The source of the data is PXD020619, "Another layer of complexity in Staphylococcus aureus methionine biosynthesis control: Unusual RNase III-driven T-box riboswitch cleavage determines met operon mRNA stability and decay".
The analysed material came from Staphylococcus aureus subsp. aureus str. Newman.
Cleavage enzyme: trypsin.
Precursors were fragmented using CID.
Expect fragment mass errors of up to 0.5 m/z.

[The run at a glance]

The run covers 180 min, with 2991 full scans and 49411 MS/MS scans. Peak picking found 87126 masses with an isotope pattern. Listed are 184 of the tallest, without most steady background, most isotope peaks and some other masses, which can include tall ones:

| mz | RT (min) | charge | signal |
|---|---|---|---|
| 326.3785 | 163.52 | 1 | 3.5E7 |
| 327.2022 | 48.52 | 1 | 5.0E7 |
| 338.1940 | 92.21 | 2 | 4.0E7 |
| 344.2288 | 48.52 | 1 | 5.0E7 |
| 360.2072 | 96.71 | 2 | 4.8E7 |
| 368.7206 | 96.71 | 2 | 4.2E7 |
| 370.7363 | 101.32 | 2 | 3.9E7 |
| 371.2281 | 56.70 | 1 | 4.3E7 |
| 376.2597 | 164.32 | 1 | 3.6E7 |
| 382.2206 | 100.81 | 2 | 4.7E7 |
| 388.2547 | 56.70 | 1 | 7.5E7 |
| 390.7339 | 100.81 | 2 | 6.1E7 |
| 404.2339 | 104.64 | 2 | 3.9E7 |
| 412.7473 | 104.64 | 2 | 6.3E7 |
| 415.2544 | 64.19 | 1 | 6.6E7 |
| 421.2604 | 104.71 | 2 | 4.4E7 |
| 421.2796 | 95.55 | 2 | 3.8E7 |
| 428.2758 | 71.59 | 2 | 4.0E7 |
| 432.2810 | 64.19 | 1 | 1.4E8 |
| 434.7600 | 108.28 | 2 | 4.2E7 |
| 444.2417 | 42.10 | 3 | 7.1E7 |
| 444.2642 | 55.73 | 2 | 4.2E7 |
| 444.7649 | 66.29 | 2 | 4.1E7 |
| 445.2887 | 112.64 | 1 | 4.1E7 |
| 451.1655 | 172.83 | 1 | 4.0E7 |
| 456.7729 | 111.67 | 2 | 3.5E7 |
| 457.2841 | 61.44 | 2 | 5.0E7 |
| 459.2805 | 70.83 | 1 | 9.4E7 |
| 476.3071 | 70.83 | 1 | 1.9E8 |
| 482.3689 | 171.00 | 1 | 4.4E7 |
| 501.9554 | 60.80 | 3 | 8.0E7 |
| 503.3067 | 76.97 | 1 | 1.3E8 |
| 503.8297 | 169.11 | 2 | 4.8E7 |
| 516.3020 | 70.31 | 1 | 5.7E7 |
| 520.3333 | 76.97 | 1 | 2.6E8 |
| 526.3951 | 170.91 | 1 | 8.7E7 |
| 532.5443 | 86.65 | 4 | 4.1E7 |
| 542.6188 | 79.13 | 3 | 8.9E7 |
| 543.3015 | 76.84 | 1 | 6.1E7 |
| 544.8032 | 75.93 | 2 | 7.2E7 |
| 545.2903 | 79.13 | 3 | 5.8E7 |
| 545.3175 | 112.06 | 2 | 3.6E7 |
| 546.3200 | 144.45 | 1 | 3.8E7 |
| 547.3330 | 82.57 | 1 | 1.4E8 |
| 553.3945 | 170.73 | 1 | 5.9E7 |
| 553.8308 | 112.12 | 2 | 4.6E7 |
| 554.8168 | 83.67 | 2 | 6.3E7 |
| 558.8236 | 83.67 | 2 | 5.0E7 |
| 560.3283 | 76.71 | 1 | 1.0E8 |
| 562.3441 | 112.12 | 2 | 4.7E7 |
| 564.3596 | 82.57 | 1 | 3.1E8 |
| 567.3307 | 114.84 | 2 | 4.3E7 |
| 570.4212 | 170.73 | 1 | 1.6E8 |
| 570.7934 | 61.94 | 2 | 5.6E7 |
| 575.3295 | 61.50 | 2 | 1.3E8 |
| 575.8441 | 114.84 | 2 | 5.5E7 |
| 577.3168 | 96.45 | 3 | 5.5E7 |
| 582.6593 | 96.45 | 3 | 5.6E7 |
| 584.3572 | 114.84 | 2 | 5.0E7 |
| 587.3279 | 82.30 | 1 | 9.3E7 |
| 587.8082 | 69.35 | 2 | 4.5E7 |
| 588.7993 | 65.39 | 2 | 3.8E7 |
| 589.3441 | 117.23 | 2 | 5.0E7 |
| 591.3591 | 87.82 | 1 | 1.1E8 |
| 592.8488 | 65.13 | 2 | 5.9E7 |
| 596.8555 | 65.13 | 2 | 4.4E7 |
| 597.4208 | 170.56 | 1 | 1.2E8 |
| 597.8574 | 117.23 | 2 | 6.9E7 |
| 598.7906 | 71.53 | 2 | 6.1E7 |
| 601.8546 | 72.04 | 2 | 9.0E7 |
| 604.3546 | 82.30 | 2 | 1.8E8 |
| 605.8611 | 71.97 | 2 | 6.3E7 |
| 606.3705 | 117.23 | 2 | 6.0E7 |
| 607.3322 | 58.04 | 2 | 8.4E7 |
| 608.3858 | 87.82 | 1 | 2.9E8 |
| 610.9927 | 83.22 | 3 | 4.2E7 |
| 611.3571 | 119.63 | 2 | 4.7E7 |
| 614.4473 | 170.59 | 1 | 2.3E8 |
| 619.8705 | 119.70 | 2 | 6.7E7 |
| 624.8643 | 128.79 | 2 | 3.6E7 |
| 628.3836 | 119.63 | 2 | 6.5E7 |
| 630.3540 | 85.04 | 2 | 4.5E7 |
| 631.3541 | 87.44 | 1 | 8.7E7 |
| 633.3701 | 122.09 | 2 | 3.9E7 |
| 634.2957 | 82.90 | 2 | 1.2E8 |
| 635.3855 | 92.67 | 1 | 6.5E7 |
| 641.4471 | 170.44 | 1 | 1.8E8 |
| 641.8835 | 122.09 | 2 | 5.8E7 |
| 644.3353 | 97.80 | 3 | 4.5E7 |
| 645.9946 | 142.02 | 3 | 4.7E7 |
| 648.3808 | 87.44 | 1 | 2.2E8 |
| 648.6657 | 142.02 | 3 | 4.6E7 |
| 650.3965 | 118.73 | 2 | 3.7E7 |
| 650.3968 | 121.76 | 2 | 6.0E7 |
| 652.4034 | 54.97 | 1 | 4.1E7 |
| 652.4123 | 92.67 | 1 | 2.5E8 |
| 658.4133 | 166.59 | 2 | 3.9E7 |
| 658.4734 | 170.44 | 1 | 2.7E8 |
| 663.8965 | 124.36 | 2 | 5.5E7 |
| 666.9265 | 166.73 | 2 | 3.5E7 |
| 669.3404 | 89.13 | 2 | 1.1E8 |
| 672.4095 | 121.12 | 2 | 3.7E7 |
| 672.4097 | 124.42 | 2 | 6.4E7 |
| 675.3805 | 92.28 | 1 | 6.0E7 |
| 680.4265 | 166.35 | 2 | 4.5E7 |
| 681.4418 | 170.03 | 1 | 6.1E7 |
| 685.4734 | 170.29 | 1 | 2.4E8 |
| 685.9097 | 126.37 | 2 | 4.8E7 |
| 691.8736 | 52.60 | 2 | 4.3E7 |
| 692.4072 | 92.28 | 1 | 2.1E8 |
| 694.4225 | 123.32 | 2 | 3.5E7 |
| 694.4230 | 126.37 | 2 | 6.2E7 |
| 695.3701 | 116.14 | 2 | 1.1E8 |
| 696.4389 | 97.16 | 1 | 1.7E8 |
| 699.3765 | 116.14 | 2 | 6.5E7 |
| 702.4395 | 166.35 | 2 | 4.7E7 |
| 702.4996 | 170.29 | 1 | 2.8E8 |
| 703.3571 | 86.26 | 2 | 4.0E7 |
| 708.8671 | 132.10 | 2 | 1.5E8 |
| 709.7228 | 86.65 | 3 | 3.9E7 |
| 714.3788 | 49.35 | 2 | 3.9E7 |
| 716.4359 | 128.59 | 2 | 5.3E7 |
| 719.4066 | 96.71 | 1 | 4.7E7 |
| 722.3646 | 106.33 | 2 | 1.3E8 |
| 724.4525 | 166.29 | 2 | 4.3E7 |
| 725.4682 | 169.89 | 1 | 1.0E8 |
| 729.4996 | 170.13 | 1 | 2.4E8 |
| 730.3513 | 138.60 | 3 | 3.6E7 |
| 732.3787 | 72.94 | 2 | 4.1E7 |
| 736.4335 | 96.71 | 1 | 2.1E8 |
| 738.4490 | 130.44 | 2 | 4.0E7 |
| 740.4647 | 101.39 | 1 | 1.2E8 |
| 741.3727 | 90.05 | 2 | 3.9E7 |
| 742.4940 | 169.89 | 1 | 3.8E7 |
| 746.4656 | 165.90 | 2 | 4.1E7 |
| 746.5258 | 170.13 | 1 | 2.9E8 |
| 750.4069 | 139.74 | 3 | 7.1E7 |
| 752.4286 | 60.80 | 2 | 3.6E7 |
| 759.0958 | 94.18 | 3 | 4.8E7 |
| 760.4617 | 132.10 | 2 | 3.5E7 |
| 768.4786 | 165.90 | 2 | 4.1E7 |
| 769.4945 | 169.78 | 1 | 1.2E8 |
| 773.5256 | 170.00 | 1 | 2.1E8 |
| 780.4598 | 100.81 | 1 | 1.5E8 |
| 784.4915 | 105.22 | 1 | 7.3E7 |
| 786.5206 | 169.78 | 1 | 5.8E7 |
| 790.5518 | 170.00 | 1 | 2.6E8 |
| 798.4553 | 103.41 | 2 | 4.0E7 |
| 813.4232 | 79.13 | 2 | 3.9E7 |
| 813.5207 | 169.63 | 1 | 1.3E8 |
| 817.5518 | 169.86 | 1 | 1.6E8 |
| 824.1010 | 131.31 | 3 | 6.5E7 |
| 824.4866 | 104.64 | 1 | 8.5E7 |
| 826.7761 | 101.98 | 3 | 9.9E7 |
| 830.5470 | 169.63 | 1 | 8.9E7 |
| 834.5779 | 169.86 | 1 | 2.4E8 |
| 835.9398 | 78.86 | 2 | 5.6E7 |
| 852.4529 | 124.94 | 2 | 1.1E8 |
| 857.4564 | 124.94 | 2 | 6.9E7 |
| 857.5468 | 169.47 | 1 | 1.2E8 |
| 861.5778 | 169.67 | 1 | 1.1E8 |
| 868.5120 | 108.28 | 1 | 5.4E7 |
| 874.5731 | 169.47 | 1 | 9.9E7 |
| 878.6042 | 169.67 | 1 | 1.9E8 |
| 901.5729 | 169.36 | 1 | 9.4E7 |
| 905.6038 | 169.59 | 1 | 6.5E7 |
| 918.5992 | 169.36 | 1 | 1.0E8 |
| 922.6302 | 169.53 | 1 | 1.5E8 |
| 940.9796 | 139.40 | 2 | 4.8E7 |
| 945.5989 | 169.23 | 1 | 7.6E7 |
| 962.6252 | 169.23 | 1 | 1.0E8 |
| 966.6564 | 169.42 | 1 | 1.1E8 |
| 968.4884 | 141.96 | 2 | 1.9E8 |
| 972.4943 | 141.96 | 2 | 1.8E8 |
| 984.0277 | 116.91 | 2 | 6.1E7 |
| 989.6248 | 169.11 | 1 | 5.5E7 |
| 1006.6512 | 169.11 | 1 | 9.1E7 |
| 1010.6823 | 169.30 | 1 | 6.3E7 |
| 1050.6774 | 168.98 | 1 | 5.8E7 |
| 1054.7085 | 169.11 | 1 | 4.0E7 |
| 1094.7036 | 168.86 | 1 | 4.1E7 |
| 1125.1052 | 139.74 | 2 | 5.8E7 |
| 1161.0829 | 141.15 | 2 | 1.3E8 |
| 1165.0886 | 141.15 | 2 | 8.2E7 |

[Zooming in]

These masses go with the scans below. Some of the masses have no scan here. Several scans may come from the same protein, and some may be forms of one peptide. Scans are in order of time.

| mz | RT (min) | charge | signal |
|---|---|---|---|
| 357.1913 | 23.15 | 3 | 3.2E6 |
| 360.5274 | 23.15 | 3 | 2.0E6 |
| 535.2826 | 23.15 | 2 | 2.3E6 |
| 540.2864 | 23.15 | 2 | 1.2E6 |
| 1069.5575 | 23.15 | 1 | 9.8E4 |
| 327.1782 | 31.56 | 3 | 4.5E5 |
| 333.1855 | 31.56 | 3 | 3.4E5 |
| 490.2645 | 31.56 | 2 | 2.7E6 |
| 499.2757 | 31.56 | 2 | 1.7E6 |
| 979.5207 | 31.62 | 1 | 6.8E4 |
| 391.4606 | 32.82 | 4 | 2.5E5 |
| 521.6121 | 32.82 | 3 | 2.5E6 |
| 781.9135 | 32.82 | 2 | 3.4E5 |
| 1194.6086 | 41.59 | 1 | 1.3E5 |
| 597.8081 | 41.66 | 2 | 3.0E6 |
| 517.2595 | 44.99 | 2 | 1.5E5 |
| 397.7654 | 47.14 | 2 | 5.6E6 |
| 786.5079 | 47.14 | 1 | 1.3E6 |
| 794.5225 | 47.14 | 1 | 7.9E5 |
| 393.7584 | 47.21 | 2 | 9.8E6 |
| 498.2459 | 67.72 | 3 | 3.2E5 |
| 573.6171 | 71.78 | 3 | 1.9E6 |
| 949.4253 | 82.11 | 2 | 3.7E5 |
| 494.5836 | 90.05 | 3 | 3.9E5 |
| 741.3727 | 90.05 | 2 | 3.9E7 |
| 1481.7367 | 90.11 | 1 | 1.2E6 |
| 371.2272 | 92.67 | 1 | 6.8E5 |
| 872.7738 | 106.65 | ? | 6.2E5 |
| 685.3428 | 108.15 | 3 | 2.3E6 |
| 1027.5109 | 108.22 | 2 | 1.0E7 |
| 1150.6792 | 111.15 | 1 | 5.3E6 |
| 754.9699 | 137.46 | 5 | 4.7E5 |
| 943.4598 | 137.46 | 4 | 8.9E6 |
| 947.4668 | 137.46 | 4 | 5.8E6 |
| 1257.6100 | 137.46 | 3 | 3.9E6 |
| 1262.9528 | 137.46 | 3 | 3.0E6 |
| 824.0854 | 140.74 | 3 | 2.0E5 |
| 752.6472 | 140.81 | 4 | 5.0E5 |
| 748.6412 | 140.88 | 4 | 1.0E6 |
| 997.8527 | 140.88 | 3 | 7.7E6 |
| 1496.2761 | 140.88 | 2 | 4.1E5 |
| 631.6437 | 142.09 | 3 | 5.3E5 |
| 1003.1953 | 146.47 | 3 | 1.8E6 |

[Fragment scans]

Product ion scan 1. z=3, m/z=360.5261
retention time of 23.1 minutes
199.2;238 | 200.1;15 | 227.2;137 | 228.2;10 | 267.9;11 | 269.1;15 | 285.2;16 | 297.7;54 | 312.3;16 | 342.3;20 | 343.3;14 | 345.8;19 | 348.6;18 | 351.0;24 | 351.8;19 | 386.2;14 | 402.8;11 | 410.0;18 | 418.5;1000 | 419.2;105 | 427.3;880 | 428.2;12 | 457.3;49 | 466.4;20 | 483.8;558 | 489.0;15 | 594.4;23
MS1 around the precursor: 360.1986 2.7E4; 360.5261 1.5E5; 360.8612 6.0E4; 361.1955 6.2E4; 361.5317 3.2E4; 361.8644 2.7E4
Sequence: LLQMHANSR(+10)
Assignment confidence: 99%
Not ruled out: none
From: Elongation factor G (fusA, P68790)
Fragment matches: y_4 = 457.3, y_5 = 594.4, y_5^2 = 297.7, y_7^2 = 427.3, y_8^2 = 483.8, b_2 = 227.2, y_7-18^2 = 418.5, a_2 or y_5^3 = 199.2

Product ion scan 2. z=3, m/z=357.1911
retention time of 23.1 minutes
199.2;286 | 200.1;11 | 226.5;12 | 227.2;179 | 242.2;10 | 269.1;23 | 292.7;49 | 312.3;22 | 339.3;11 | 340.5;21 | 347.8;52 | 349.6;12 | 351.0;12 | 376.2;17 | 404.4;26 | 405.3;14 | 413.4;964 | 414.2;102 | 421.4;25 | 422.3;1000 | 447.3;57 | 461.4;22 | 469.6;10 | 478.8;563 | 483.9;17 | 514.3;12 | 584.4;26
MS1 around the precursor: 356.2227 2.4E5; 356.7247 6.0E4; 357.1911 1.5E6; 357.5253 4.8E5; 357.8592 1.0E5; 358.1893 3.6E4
Against scan 1, the neutral mass is about 10.01 Da lighter. Shared peaks include scan 1's b_2. Moved by the same mass, divided by the ion's charge: that scan's y_4 to 447.3, y_5 to 584.4, y_5^2 to 292.7, y_7^2 to 422.3, y_8^2 to 478.8.
Sequence: LLQMHANSR
Assignment confidence: 99%
Not ruled out: none
From: Elongation factor G (fusA, P68790)
Fragment matches: y_4 = 447.3, y_5 = 584.4, y_5^2 = 292.7, y_7^2 = 422.3, y_8^2 = 478.8, b_2 = 227.2, b_5^2 = 312.3, b_6^2 = 347.8, y_7-18^2 = 413.4, a_2 = 199.2

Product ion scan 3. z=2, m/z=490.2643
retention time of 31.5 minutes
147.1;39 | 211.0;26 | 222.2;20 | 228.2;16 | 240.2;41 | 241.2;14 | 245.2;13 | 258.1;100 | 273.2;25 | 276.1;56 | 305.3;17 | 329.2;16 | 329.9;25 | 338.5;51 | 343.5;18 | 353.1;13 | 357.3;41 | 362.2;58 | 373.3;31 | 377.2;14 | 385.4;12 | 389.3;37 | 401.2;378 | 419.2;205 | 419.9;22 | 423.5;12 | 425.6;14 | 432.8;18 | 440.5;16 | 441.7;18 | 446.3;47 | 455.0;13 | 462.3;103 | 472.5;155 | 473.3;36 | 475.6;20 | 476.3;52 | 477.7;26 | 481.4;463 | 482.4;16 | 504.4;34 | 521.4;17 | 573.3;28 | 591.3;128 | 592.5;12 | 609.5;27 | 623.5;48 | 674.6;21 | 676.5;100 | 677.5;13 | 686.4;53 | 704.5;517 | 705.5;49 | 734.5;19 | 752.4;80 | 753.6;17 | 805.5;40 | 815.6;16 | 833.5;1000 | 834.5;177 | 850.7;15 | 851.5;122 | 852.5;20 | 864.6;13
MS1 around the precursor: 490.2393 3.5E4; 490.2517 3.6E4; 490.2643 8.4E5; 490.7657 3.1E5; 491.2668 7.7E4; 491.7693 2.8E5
Sequence: AREFSLEK
Assignment confidence: 99%
Not ruled out: none
From: Elongation factor G (fusA, P68790)
Fragment matches: y_1 = 147.1, y_2 = 276.1, y_3 = 389.3, y_5 = 623.5, y_6 = 752.4, b_3 = 357.3, b_4 = 504.4, b_5 = 591.3, b_6 = 704.5, b_7 = 833.5, y_2-18 = 258.1, b_5-18 = 573.3, b_6-18 = 686.4, a_6 = 676.5, a_7 = 805.5, p-18^2 = 481.4, b_5 M+1 = 592.5, b_6 M+1 = 705.5, y_6 M+1 = 753.6, b_7 M+1 = 834.5

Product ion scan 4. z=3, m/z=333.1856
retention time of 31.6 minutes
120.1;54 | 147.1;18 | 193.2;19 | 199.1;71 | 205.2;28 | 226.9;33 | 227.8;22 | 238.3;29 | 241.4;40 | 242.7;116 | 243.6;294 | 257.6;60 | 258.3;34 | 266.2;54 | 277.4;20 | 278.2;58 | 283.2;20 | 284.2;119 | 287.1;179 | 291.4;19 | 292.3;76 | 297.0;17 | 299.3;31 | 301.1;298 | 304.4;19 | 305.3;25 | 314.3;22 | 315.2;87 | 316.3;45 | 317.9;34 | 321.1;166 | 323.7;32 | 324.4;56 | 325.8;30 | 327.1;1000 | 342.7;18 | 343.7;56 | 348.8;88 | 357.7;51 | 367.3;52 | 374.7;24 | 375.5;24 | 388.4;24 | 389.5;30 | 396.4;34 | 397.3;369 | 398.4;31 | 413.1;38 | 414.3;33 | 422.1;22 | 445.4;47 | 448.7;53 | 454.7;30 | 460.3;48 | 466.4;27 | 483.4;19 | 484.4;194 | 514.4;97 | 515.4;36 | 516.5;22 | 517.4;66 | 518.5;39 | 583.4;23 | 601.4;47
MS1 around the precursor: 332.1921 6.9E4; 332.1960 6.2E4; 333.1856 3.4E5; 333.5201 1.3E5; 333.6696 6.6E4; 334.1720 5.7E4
Sequence: AR(+10)EFSLEK(+8)
Assignment confidence: 99%
Not ruled out: none
From: Elongation factor G (fusA, P68790)
Fragment matches: y_2 = 284.2, y_3 = 397.3, y_4 = 484.4, y_4^2 = 242.7, b_2 = 238.3, b_3 = 367.3, b_4 = 514.4, b_5 = 601.4, b_5^2 = 301.1, b_6-18^2 = 348.8, p-18^3 = 327.1, y_3 M+1 = 398.4, b_4 M+1 = 515.4

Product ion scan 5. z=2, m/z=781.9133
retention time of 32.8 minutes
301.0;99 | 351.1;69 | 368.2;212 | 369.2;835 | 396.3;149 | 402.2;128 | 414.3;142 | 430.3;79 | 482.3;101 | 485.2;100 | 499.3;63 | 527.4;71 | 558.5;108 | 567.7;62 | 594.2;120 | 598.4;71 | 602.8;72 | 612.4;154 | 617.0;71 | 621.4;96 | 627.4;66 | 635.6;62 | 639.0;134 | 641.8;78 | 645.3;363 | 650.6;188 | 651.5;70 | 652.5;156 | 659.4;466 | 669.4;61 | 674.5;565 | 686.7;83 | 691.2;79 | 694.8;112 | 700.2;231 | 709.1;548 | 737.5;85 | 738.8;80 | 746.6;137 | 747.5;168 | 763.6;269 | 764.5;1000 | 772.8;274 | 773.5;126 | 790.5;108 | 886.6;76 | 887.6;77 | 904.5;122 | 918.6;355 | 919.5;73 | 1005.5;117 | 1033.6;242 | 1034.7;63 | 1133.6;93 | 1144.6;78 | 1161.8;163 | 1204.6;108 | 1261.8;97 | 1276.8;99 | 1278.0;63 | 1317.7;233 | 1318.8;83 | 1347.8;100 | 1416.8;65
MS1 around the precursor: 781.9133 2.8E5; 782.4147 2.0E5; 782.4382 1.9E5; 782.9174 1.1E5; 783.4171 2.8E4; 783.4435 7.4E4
Sequence: SKADQDKMTQALVK
Assignment confidence: 99%
Not ruled out: none
From: Elongation factor G (fusA, P68790)
Fragment matches: y_4 = 430.3, y_5 = 558.5, y_6 = 659.4, y_7 = 790.5, y_8 = 918.6, y_9 = 1033.6, y_10 = 1161.8, y_11 = 1276.8, y_11^2 = 639.0, y_12 = 1347.8, y_12^2 = 674.5, b_4 = 402.2, b_6 = 645.3, b_8 = 904.5, b_9 = 1005.5, b_10 = 1133.6, b_11 = 1204.6, b_11^2 = 602.8, b_12 = 1317.7, b_13 = 1416.8, b_13^2 = 709.1, y_10-17 = 1144.6, b_6-18 = 627.4, b_8-18 = 886.6, b_8-17 = 887.6, p-18^2 = 772.8, y_8 M+1 = 919.5, y_9 M+1 = 1034.7, y_11 M+1 = 1278.0, b_12 M+1 = 1318.8

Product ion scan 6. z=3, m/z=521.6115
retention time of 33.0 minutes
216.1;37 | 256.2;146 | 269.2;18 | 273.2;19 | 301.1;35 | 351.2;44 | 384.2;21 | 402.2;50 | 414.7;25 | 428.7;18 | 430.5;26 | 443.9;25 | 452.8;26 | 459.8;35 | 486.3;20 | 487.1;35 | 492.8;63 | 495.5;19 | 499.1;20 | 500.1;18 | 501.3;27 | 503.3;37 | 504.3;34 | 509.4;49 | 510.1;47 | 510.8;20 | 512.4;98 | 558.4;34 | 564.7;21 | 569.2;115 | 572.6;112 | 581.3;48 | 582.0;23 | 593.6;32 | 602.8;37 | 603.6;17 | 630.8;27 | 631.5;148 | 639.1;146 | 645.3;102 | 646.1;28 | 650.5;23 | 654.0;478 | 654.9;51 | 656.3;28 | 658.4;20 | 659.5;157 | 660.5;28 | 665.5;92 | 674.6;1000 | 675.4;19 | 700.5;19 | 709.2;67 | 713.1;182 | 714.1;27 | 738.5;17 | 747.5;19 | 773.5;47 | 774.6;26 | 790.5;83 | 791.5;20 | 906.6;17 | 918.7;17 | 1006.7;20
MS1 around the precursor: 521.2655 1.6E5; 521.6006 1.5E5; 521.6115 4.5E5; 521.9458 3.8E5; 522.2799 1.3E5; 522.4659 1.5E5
The same neutral mass as scan 5, at another charge and at about the same time. The peaks in common include that scan's b_6, b_11^2, y_4, y_5, y_7, y_8, y_11^2 and y_12^2.
Sequence: SKADQDKMTQALVK
Assignment confidence: 99%
Not ruled out: none
From: Elongation factor G (fusA, P68790)
Fragment matches: y_4 = 430.5, y_5 = 558.4, y_7 = 790.5, y_8 = 918.7, y_8^2 = 459.8, y_10^2 = 581.3, y_11^2 = 639.1, y_12^2 = 674.6, b_2 = 216.1, b_4 = 402.2, b_6 = 645.3, b_8^2 = 452.8, b_9^2 = 503.3, b_11^2 = 602.8, y_10-18^2 = 572.6, y_12-18^2 = 665.5, b_4-18 = 384.2, b_5-18 = 512.4, y_6 or b_12^2 = 659.5, y_7 M+1 = 791.5

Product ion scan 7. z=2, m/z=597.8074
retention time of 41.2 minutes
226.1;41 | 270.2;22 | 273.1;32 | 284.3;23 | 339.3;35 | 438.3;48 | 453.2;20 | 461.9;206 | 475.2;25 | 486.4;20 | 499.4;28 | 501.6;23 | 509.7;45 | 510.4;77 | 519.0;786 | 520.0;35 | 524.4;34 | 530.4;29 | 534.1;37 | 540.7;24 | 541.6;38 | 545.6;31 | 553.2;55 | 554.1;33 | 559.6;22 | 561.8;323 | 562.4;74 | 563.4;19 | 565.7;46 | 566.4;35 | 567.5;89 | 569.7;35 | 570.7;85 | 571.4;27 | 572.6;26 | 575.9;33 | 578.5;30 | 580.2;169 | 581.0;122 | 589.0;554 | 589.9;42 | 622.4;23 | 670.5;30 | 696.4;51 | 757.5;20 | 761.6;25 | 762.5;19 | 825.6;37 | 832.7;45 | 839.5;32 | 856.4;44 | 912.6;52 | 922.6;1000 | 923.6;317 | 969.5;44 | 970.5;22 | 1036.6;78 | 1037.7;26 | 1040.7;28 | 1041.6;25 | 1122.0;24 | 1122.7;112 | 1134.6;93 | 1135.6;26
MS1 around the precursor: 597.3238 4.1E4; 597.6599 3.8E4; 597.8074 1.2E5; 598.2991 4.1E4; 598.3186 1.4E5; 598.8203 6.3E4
Sequence: ASNPEEEVIAK(+8)
Assignment confidence: 99%
Not ruled out: none
From: Elongation factor G (fusA, P68790)
Fragment matches: y_2 = 226.1, y_3 = 339.3, y_4 = 438.3, y_5 = 567.5, y_6 = 696.4, y_7 = 825.6, y_8 = 922.6, y_8^2 = 461.9, y_9 = 1036.6, y_9^2 = 519.0, b_3 = 273.1, b_5 = 499.4, b_8 = 856.4, b_9 = 969.5, b_10 = 1040.7, p-18^2 = 589.0, y_8 M+1 = 923.6, b_9 M+1 = 970.5, y_9 M+1 = 1037.7

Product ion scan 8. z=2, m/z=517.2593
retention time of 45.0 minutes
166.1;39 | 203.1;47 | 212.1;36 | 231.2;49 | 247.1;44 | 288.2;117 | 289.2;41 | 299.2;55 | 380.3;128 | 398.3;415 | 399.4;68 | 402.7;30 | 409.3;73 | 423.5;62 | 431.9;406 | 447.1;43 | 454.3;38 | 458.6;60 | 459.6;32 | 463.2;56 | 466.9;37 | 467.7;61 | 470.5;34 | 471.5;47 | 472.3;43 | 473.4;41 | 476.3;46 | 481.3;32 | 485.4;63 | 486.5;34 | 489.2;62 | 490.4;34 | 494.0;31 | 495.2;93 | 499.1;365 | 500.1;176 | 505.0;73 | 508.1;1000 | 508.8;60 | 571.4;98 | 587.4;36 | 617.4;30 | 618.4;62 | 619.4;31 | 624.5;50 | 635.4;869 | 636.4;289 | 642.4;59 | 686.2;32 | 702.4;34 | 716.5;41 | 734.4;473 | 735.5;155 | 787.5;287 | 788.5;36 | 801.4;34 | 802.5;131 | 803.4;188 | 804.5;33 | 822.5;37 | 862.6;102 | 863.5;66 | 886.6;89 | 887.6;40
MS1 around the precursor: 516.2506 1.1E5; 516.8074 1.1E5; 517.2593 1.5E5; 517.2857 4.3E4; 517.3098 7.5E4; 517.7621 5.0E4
Sequence: VM(ox)TDPYVGK(+8)
Assignment confidence: 35%
Not ruled out: none
From: Elongation factor G (fusA, P68790), if the peptide is right
Fragment matches: y_2 = 212.1, y_5 = 571.4, y_7 = 787.5, b_2 = 247.1, b_4 = 463.2, b_7 = 822.5, p-18^2 = 508.1, y_7 M+1 = 788.5

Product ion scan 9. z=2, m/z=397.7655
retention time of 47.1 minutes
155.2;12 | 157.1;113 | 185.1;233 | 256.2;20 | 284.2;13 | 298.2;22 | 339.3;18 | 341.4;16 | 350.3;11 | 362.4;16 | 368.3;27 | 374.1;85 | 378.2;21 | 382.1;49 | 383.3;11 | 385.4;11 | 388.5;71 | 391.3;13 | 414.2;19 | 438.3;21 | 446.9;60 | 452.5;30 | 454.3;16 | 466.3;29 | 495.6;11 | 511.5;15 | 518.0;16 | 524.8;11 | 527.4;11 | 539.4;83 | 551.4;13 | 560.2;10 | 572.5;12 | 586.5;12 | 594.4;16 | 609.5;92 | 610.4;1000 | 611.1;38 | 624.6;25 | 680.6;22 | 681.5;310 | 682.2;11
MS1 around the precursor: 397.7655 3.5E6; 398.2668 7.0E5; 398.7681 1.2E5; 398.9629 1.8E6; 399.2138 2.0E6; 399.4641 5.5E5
Sequence: IAASLALK(+8)
Assignment confidence: 99%
Not ruled out: none
From: Elongation factor G (fusA, P68790)
Fragment matches: y_4 = 452.5, y_5 = 539.4, y_6 = 610.4, y_7 = 681.5, b_2 = 185.1, b_3 = 256.2, b_5-18 = 438.3, a_2 = 157.1

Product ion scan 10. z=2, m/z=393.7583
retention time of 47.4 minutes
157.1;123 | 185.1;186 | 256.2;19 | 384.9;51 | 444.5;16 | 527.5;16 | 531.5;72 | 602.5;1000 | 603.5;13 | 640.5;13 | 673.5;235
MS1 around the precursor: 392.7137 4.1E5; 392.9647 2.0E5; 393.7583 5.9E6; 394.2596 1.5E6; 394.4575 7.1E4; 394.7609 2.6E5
Against scan 9, this peptide measures about 8.01 Da lighter. The peaks in common include that scan's b_2 and b_3. Moved by the same mass: scan 9's y_5 to 531.5, y_6 to 602.5, y_7 to 673.5.
Sequence: IAASLALK
Assignment confidence: 99%
Not ruled out: none
From: Elongation factor G (fusA, P68790)
Fragment matches: y_5 = 531.5, y_6 = 602.5, y_7 = 673.5, b_2 = 185.1, b_3 = 256.2, b_7 = 640.5, a_2 = 157.1, p-18^2 = 384.9, y_6 M+1 = 603.5

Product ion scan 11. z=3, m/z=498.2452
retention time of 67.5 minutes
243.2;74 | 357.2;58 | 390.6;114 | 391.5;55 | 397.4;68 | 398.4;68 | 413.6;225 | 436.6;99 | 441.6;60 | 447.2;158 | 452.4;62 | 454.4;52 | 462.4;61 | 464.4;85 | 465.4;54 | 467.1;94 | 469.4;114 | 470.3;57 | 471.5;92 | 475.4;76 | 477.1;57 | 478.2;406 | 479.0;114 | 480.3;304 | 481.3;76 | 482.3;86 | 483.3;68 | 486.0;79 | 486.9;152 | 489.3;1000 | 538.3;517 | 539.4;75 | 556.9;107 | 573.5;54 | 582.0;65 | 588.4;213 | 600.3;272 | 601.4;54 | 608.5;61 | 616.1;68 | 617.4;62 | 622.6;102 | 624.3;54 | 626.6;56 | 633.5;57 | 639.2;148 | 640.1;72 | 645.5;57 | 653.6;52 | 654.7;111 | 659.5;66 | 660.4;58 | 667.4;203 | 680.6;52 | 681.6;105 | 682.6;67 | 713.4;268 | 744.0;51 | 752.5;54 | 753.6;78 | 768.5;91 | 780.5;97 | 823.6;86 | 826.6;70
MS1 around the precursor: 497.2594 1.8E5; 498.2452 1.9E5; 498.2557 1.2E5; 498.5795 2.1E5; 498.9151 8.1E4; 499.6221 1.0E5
Sequence: KC(cam)DPVILEPM(ox)M(ox)K
Assignment confidence: 98%
Not ruled out: none
From: Elongation factor G (fusA, P68790)
Fragment matches: y_4 = 538.3, y_5 = 667.4, y_6 = 780.5, y_6^2 = 390.6, y_7^2 = 447.2, b_5 = 600.3, b_6 = 713.4, b_6^2 = 357.2, b_7 = 826.6, b_8^2 = 478.2, b_8-18^2 = 469.4, y_4 M+1 = 539.4, b_5 M+1 = 601.4

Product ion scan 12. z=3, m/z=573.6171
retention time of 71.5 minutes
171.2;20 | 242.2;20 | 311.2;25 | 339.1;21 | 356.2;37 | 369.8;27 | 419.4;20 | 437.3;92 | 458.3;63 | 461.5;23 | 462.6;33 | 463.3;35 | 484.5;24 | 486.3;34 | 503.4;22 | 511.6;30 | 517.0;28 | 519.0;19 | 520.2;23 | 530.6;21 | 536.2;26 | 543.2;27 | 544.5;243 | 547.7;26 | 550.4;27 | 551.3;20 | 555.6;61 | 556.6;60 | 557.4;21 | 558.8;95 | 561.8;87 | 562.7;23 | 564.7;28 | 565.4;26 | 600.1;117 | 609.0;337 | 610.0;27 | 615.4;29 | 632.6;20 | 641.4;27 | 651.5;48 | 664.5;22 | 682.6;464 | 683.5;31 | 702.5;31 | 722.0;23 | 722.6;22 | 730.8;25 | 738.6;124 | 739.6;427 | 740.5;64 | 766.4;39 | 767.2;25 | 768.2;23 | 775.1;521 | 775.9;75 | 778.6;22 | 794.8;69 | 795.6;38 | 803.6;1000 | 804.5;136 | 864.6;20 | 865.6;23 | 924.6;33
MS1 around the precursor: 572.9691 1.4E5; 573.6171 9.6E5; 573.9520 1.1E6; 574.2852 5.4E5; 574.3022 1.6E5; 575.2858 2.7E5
Sequence: LGANFEYSVSTLHDR(+10)
Assignment confidence: 99%
Not ruled out: none
From: Elongation factor G (fusA, P68790)
Fragment matches: y_3 = 437.3, y_4 = 550.4, y_5 = 651.5, y_6 = 738.6, y_8 = 924.6, y_9^2 = 544.5, y_10^2 = 609.0, y_11^2 = 682.6, y_12^2 = 739.6, y_13^2 = 775.1, y_14^2 = 803.6, b_2 = 171.2, b_4 = 356.2, b_5 = 503.4, b_6 = 632.6, y_10-18^2 = 600.1

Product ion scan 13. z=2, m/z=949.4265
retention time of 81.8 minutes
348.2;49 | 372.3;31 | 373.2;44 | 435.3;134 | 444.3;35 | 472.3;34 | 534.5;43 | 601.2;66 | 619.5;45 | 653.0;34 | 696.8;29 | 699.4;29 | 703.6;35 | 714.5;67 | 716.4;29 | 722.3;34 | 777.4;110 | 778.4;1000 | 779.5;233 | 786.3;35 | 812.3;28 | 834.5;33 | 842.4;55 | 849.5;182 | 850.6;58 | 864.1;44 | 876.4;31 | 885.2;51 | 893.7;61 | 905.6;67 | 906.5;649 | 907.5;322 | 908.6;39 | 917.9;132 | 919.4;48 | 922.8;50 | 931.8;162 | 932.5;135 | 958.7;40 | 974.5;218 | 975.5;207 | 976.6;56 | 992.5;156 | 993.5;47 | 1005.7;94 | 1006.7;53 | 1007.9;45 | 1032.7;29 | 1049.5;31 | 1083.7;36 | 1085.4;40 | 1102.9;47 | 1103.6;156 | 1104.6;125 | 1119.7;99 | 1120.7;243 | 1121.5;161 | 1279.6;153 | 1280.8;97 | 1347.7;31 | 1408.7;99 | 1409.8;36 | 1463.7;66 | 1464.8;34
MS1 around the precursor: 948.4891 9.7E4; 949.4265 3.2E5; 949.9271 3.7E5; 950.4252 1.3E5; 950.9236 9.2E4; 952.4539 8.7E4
Sequence: EFNVEC(cam)NVGAPM(ox)VSYR(+10)
Assignment confidence: 98%
Not ruled out: none
From: Elongation factor G (fusA, P68790)
Fragment matches: y_2 = 348.2, y_3 = 435.3, y_4 = 534.5, y_6 = 778.4, y_7 = 849.5, y_8 = 906.5, y_9 = 1005.7, y_10 = 1119.7, y_11 = 1279.6, y_12 = 1408.7, y_15^2 = 885.2, b_5 = 619.5, b_8 = 992.5, b_9 = 1049.5, b_10 = 1120.7, b_13 = 1463.7, b_3-18 = 373.2, b_4-18 = 472.3, b_7-17 = 876.4, b_8-18 = 974.5, b_10-17 = 1103.6, b_12-17 = 1347.7, y_7 M+1 = 850.6, y_8 M+1 = 907.5, b_8 M+1 = 993.5, y_9 M+1 = 1006.7, b_10-17 M+1 = 1104.6, y_11 M+1 = 1280.8, y_12 M+1 = 1409.8, b_13 M+1 = 1464.8

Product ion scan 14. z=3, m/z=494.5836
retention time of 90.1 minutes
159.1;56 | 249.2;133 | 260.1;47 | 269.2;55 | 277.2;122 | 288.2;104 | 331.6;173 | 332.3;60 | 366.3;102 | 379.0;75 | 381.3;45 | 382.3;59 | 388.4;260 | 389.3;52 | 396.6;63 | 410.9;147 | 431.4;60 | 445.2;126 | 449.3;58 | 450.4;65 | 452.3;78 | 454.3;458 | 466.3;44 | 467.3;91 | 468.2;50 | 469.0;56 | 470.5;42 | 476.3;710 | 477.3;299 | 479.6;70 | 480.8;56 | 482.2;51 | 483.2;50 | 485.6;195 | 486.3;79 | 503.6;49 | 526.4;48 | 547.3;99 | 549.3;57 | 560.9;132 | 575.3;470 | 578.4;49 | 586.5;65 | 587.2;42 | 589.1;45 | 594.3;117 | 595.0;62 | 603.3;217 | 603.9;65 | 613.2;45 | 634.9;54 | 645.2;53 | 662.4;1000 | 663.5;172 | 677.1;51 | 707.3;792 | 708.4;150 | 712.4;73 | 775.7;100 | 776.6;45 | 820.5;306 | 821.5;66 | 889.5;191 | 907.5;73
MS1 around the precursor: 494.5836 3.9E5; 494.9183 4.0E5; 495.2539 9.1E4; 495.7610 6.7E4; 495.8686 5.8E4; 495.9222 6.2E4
Sequence: YLGDEEISVSELK
Assignment confidence: 99%
Not ruled out: none
From: Elongation factor G (fusA, P68790)
Fragment matches: y_4 = 476.3, y_5 = 575.3, y_5^2 = 288.2, y_6 = 662.4, y_6^2 = 331.6, y_7^2 = 388.4, b_2 = 277.2, b_4 = 449.3, b_5 = 578.4, b_6 = 707.3, b_7 = 820.5, b_7^2 = 410.9, b_8 = 907.5, b_8^2 = 454.3, b_10^2 = 547.3, b_8-18 = 889.5, b_8-18^2 = 445.2, a_2 = 249.2, y_4 M+1 = 477.3, y_6 M+1 = 663.5, b_6 M+1 = 708.4, b_7 M+1 = 821.5

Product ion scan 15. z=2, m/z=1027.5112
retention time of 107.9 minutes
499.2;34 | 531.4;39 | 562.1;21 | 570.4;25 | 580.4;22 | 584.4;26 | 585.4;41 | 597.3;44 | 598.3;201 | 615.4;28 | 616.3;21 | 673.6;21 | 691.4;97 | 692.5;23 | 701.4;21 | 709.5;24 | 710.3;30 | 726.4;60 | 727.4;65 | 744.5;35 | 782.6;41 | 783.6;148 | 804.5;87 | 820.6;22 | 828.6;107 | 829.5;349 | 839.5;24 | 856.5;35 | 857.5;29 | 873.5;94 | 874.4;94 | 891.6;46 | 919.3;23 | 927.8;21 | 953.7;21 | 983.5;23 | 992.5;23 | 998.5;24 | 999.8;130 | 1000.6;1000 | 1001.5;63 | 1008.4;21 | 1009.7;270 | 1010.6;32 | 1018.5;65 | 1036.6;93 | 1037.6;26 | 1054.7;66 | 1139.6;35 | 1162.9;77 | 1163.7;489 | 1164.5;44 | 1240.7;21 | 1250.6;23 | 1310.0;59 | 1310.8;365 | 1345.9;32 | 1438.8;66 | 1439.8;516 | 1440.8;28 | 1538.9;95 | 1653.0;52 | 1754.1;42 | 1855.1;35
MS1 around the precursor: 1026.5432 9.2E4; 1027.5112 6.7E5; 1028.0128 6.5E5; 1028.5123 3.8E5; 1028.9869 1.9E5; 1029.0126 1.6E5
Sequence: QATTNVEFYPVLC(cam)GTAFK(+8)
Assignment confidence: 99%
Not ruled out: none
From: Elongation factor G (fusA, P68790)
Fragment matches: y_5 = 531.4, y_6 = 691.4, y_7 = 804.5, y_9 = 1000.6, y_10 = 1163.7, y_11 = 1310.8, y_12 = 1439.8, y_13 = 1538.9, y_14 = 1653.0, y_15 = 1754.1, y_16 = 1855.1, b_6 = 615.4, b_7 = 744.5, b_8 = 891.6, b_9 = 1054.7, b_11 = 1250.6, y_9-17 = 983.5, b_5-17 = 499.2, b_6-18 = 597.3, b_6-17 = 598.3, b_7-18 = 726.4, b_7-17 = 727.4, b_8-18 = 873.5, b_9-18 = 1036.6, y_6 M+1 = 692.5, y_9 M+1 = 1001.5, y_12 M+1 = 1440.8

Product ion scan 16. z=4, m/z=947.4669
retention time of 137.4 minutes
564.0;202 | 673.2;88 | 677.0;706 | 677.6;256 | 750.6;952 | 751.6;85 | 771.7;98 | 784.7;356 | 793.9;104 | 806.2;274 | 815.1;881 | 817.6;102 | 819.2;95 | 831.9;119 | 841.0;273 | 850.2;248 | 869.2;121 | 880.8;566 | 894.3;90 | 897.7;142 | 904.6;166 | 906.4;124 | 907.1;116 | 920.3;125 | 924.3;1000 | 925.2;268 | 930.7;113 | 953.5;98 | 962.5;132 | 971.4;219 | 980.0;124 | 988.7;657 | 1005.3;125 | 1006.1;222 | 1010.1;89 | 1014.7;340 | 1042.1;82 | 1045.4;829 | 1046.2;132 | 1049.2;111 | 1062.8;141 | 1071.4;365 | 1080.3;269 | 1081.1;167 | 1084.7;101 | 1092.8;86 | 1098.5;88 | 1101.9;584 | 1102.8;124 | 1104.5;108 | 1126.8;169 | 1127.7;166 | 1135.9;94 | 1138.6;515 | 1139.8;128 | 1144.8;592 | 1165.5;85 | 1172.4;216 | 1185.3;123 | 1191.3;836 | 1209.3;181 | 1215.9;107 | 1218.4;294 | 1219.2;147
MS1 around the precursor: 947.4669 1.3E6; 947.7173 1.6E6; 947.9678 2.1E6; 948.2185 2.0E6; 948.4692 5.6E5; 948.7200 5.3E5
Sequence: DTGTGDTLC(cam)GEK(+8)NDIILESMEFPEPVIHLSVEPK(+8)
Assignment confidence: 99%
Not ruled out: none
From: Elongation factor G (fusA, P68790)
Fragment matches: y_7 = 817.6, y_8 = 930.7, y_10 = 1126.8, y_12^2 = 677.0, y_13^2 = 750.6, y_14^2 = 815.1, y_16^2 = 924.3, y_17^2 = 988.7, y_18^2 = 1045.4, y_19^2 = 1101.9, y_21^2 = 1215.9, y_30^3 = 1138.6, y_32^3 = 1191.3, b_16^2 = 850.2, b_17^2 = 906.4, b_19^2 = 1014.7, b_21^2 = 1144.8

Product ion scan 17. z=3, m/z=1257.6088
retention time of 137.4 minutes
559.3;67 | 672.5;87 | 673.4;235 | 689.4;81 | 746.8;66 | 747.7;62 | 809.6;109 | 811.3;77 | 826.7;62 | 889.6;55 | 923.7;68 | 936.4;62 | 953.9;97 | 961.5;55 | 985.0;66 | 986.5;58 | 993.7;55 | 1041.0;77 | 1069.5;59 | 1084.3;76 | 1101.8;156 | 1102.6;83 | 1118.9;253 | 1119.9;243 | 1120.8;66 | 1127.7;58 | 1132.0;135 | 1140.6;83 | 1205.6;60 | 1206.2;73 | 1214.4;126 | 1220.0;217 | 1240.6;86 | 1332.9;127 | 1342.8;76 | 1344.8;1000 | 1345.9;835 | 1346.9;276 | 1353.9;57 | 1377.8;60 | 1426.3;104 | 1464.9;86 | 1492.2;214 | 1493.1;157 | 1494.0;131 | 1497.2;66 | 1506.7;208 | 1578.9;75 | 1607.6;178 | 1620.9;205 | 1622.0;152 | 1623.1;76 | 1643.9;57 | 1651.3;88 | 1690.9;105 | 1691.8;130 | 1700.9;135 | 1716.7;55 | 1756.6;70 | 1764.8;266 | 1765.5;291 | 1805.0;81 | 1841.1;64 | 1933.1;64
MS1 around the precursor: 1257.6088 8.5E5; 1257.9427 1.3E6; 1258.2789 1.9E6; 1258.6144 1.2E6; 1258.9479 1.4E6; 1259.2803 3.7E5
Sequence: DTGTGDTLC(cam)GEKNDIILESMEFPEPVIHLSVEPK
Assignment confidence: 90%
Not ruled out: none
From: Elongation factor G (fusA, P68790)
Fragment matches: y_5 = 559.3, y_6 = 672.5, y_7 = 809.6, y_10 = 1118.9, y_12 = 1344.8, y_14 = 1620.9, y_14^2 = 811.3, y_23^2 = 1332.9, b_16 = 1690.9, b_18 = 1933.1, b_21^2 = 1140.6, b_22^2 = 1214.4, b_32^2 = 1764.8, y_10-17 = 1101.8, y_10-17 M+1 = 1102.6, y_12 M+1 = 1345.9, y_14 M+1 = 1622.0

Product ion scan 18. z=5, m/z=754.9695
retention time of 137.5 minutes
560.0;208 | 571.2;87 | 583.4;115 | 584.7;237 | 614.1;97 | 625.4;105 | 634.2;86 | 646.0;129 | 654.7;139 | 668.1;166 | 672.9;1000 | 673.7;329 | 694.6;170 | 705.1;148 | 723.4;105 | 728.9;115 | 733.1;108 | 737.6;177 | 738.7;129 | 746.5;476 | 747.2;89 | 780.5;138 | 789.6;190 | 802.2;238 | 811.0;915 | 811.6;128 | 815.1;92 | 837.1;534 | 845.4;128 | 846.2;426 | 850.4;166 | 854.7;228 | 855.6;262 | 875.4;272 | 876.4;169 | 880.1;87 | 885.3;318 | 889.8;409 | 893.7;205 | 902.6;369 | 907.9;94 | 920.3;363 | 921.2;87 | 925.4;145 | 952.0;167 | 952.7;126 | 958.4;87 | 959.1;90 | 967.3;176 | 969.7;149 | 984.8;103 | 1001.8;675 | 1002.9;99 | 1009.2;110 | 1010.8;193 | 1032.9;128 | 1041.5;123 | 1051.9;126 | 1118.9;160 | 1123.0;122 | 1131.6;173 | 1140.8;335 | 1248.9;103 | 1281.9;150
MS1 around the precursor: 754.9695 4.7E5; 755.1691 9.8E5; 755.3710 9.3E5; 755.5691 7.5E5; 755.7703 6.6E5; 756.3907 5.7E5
Sequence: DTGTGDTLC(cam)GEKNDIILESMEFPEPVIHLSVEPK
Assignment confidence: 90%
Not ruled out: none
From: Elongation factor G (fusA, P68790)
Fragment matches: y_12^2 = 672.9, y_13^2 = 746.5, y_14^2 = 811.0, y_16^2 = 920.3, y_17^2 = 984.8, b_15^2 = 789.6, b_17^2 = 902.6, b_18^2 = 967.3, b_21^2 = 1140.8, b_16^2 or y_22^3 = 846.2

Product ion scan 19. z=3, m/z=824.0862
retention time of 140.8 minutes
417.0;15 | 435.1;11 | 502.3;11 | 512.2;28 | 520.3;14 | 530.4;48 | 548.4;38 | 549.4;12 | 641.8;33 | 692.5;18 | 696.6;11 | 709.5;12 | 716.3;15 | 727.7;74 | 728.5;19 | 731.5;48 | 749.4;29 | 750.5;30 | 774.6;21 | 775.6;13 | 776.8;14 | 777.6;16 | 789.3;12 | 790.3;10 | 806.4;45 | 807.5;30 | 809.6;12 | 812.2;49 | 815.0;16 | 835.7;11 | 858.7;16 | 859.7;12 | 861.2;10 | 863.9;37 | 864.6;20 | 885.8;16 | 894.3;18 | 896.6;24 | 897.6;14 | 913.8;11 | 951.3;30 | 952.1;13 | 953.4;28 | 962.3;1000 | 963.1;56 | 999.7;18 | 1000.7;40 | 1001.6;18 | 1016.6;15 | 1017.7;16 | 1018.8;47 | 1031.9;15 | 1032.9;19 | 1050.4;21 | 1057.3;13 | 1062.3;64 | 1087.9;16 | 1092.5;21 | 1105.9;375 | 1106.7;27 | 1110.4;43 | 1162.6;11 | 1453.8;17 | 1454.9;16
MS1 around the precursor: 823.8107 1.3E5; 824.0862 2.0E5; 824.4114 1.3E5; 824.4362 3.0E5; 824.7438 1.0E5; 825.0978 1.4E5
Sequence: GNAQVVNAYVPLSEM(ox)LGYATSLR isolated at M+1
Assignment confidence: 45%
Not ruled out: none
From: a variant or close relative of Elongation factor G (fusA, P68790), if the peptide is right
Fragment matches: y_13^2 = 727.7, y_17^2 = 951.3, y_18^2 = 1000.7, y_19^2 = 1050.4, b_18^2 = 962.3, y_5-17 = 530.4, y_7-18 = 749.4, y_7-17 = 750.5, b_11-18^2 = 548.4

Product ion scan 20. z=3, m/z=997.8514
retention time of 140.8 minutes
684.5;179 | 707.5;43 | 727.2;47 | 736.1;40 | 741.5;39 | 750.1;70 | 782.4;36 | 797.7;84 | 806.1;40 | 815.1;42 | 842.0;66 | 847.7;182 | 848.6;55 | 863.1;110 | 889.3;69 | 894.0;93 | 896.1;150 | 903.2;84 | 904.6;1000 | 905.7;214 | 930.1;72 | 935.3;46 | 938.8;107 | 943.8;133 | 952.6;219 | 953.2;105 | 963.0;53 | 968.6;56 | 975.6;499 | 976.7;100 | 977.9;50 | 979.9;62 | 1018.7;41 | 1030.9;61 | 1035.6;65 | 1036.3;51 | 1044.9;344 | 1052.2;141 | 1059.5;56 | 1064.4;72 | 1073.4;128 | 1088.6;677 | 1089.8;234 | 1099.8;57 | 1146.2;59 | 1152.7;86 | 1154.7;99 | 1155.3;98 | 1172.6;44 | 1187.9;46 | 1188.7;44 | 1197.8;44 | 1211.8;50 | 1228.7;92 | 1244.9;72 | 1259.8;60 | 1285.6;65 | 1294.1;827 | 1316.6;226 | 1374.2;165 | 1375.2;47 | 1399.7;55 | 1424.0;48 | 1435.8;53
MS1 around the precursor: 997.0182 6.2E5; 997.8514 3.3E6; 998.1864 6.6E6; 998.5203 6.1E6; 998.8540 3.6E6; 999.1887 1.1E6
Sequence: EYIPSVEAGLKDAMENGVLAGYPLIDVK
Assignment confidence: 90%
Not ruled out: none
From: Elongation factor G (fusA, P68790)
Fragment matches: y_6 = 684.5, y_7 = 847.7, y_8 = 904.6, y_9 = 975.6, y_10 = 1088.6, y_11 = 1187.9, y_12 = 1244.9, y_20^2 = 1052.2, y_25^2 = 1294.1, y_25^3 = 863.1, b_18^2 = 952.6, b_20^2 = 1044.9, b_21^2 = 1073.4, b_22^2 = 1154.7, b_24^2 = 1259.8, b_25^2 = 1316.6, b_17-18^2 or y_17-18^2 = 894.0, y_17^2 or b_17^2 = 903.2, y_7 M+1 = 848.6, y_8 M+1 = 905.7, y_9 M+1 = 976.7, y_10 M+1 = 1089.8

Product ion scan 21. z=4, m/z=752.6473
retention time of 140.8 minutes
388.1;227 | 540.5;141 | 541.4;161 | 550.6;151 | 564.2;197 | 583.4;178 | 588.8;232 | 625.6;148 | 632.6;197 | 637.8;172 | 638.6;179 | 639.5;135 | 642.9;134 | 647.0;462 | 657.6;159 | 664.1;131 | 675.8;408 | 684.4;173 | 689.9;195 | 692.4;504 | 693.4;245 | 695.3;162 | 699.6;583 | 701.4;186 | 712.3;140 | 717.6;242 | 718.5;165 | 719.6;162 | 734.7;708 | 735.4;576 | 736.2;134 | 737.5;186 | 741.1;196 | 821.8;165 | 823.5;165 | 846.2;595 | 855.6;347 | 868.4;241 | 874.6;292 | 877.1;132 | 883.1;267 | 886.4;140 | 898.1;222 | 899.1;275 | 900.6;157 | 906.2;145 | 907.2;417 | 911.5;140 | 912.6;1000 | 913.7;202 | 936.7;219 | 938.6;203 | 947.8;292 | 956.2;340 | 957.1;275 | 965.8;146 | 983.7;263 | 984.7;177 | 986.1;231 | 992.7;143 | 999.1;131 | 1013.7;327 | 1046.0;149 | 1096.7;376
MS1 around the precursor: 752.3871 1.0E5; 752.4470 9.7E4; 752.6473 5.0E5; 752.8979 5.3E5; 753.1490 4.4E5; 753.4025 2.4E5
Sequence: EYIPSVEAGLK(+8)DAMENGVLAGYPLIDVK(+8)
Assignment confidence: 85%
Not ruled out: none
From: Elongation factor G (fusA, P68790)
Fragment matches: y_6 = 692.4, y_7 = 855.6, y_8 = 912.6, y_9 = 983.7, y_10 = 1096.7, b_17-18^2 or y_17-18^2 = 898.1, y_17^2 or b_17^2 = 907.2, y_6 M+1 = 693.4, y_8 M+1 = 913.7, y_9 M+1 = 984.7

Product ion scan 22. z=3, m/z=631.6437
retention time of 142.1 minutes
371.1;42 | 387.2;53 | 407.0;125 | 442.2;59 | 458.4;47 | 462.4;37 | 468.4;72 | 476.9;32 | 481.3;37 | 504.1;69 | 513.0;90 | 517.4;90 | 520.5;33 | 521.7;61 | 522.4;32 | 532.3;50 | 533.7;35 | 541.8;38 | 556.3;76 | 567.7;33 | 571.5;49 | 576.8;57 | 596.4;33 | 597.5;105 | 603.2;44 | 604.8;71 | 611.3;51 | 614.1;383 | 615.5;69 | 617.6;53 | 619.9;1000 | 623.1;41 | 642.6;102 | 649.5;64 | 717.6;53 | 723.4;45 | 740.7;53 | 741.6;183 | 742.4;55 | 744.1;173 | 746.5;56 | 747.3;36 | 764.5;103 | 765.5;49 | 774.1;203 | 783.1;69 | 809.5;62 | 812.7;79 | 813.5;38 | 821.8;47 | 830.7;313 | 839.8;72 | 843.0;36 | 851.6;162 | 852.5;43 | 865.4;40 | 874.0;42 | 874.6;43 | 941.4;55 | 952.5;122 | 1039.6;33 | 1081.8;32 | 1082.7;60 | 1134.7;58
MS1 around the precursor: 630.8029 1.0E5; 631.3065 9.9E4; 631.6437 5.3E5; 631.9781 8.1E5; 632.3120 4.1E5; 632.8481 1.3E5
Sequence: (cam)-ASLIEAVAETSDELMEK
Assignment confidence: 65%
Not ruled out: none
From: Elongation factor G (fusA, P68790), if the peptide is right
Fragment matches: y_4 = 520.5, y_5 = 649.5, y_6 = 764.5, y_7 = 851.6, y_8 = 952.5, y_8^2 = 476.9, y_10^2 = 576.8, y_14^2 = 783.1, b_5 = 571.5, b_6 = 642.6, b_7 = 741.6, b_8 = 812.7, b_8^2 = 407.0, b_14^2 = 744.1, y_14-18^2 = 774.1, y_15-18^2 = 830.7, b_10-18^2 = 513.0, b_12-18^2 = 614.1, b_7 M+1 = 742.4, y_6 M+1 = 765.5, b_8 M+1 = 813.5, y_7 M+1 = 852.5

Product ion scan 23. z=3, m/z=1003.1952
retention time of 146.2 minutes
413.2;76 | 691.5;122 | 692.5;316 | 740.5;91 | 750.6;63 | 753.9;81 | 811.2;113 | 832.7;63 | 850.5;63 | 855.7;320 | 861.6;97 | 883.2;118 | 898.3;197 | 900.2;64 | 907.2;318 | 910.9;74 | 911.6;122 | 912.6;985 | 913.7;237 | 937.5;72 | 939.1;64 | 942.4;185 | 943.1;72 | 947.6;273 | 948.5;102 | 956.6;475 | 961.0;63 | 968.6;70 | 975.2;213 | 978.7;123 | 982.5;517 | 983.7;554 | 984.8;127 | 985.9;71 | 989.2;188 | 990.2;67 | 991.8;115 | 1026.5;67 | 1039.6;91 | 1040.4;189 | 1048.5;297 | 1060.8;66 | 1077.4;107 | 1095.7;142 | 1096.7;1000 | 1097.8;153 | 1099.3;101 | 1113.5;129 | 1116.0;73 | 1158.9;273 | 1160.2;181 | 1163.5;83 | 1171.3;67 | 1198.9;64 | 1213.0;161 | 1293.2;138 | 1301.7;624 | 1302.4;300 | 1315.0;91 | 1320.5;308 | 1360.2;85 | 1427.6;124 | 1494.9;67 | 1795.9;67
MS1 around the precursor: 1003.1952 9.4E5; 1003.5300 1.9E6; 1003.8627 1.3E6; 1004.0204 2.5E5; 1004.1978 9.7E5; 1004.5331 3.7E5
Same neutral mass as scan 21, at another charge, but 5 min later. Shared peaks include that scan's y_6, y_7, y_8, y_9 and y_10.
Sequence: EYIPSVEAGLK(+8)DAMENGVLAGYPLIDVK(+8)
Assignment confidence: 90%
Not ruled out: none
From: Elongation factor G (fusA, P68790)
Fragment matches: y_6 = 692.5, y_7 = 855.7, y_8 = 912.6, y_9 = 983.7, y_10 = 1096.7, y_18^2 = 975.2, y_21^2 = 1095.7, y_25^2 = 1301.7, b_13^2 = 691.5, b_18^2 = 956.6, b_20^2 = 1048.5, b_21^2 = 1077.4, b_22^2 = 1158.9, b_25^2 = 1320.5, b_27^2 = 1427.6, b_14-18 = 1494.9, b_18-18^2 = 947.6, b_20-18^2 = 1039.6, y_17-18^2 or b_17-18^2 = 898.3, y_17^2 or b_17^2 = 907.2, y_8 M+1 = 913.7, y_9 M+1 = 984.8, y_10 M+1 = 1097.8

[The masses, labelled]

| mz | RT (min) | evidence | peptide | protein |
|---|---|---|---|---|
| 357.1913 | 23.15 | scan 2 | LLQMHANSR | fusA |
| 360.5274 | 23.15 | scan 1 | LLQMHANSR(+10) | fusA |
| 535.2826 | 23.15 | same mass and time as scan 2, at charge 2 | LLQMHANSR | fusA |
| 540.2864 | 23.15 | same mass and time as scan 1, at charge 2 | LLQMHANSR(+10) | fusA |
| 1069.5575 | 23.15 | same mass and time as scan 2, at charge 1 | LLQMHANSR | fusA |
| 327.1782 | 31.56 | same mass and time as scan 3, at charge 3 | AREFSLEK | fusA |
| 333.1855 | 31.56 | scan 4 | AR(+10)EFSLEK(+8) | fusA |
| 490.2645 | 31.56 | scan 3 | AREFSLEK | fusA |
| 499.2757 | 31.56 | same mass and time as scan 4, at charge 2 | AR(+10)EFSLEK(+8) | fusA |
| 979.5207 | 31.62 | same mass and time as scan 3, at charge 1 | AREFSLEK | fusA |
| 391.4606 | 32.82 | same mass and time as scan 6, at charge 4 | SKADQDKMTQALVK | fusA |
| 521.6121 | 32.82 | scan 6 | SKADQDKMTQALVK | fusA |
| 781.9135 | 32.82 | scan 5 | SKADQDKMTQALVK | fusA |
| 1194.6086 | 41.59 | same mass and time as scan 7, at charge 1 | ASNPEEEVIAK(+8) | fusA |
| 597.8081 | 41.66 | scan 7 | ASNPEEEVIAK(+8) | fusA |
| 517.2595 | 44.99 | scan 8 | VM(ox)TDPYVGK(+8) (only a guess) | fusA, if the peptide is right |
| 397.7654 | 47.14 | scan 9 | IAASLALK(+8) | fusA |
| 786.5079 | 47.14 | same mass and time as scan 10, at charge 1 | IAASLALK | fusA |
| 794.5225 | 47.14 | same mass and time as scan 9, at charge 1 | IAASLALK(+8) | fusA |
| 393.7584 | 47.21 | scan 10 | IAASLALK | fusA |
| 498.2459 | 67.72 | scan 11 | KC(cam)DPVILEPM(ox)M(ox)K | fusA |
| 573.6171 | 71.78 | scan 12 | LGANFEYSVSTLHDR(+10) | fusA |
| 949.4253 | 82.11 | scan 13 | EFNVEC(cam)NVGAPM(ox)VSYR(+10) | fusA |
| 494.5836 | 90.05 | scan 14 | YLGDEEISVSELK | fusA |
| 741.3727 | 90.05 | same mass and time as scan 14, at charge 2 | YLGDEEISVSELK | fusA |
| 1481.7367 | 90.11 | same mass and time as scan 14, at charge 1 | YLGDEEISVSELK | fusA |
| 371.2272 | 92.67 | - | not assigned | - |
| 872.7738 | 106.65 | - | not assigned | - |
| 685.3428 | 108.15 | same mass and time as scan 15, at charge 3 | QATTNVEFYPVLC(cam)GTAFK(+8) | fusA |
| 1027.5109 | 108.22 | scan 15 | QATTNVEFYPVLC(cam)GTAFK(+8) | fusA |
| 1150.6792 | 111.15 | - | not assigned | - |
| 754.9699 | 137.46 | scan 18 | DTGTGDTLC(cam)GEKNDIILESMEFPEPVIHLSVEPK | fusA |
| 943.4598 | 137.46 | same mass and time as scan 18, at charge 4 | DTGTGDTLC(cam)GEKNDIILESMEFPEPVIHLSVEPK | fusA |
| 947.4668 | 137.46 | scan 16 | DTGTGDTLC(cam)GEK(+8)NDIILESMEFPEPVIHLSVEPK(+8) | fusA |
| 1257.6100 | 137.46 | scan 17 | DTGTGDTLC(cam)GEKNDIILESMEFPEPVIHLSVEPK | fusA |
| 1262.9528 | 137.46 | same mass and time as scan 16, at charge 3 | DTGTGDTLC(cam)GEK(+8)NDIILESMEFPEPVIHLSVEPK(+8) | fusA |
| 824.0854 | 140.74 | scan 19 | GNAQVVNAYVPLSEM(ox)LGYATSLR isolated at M+1 (only a guess) | a variant or close relative of fusA, if the peptide is right |
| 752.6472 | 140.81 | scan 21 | EYIPSVEAGLK(+8)DAMENGVLAGYPLIDVK(+8) | fusA |
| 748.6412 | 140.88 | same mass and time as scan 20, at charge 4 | EYIPSVEAGLKDAMENGVLAGYPLIDVK | fusA |
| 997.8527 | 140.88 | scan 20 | EYIPSVEAGLKDAMENGVLAGYPLIDVK | fusA |
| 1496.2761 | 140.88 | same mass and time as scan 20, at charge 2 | EYIPSVEAGLKDAMENGVLAGYPLIDVK | fusA |
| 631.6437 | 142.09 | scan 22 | (cam)-ASLIEAVAETSDELMEK (uncertain) | fusA, if the peptide is right |
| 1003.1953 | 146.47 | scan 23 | EYIPSVEAGLK(+8)DAMENGVLAGYPLIDVK(+8) | fusA |

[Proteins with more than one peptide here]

- Scans 1, 2, 3, 4, 5, 6, 7, 9, 10, 11, 12, 13, 14, 15, 16, 17, 18, 20, 21 and 23: 12 peptides of Elongation factor G (fusA, P68790). These scans cover residues 2-9, 140-154, 229-241, 246-263, 292-302, 355-363, 382-429, 468-483, 536-563, 583-590 and 595-606 of its 693 residues. Scans 8, 19 and 22 may belong here too.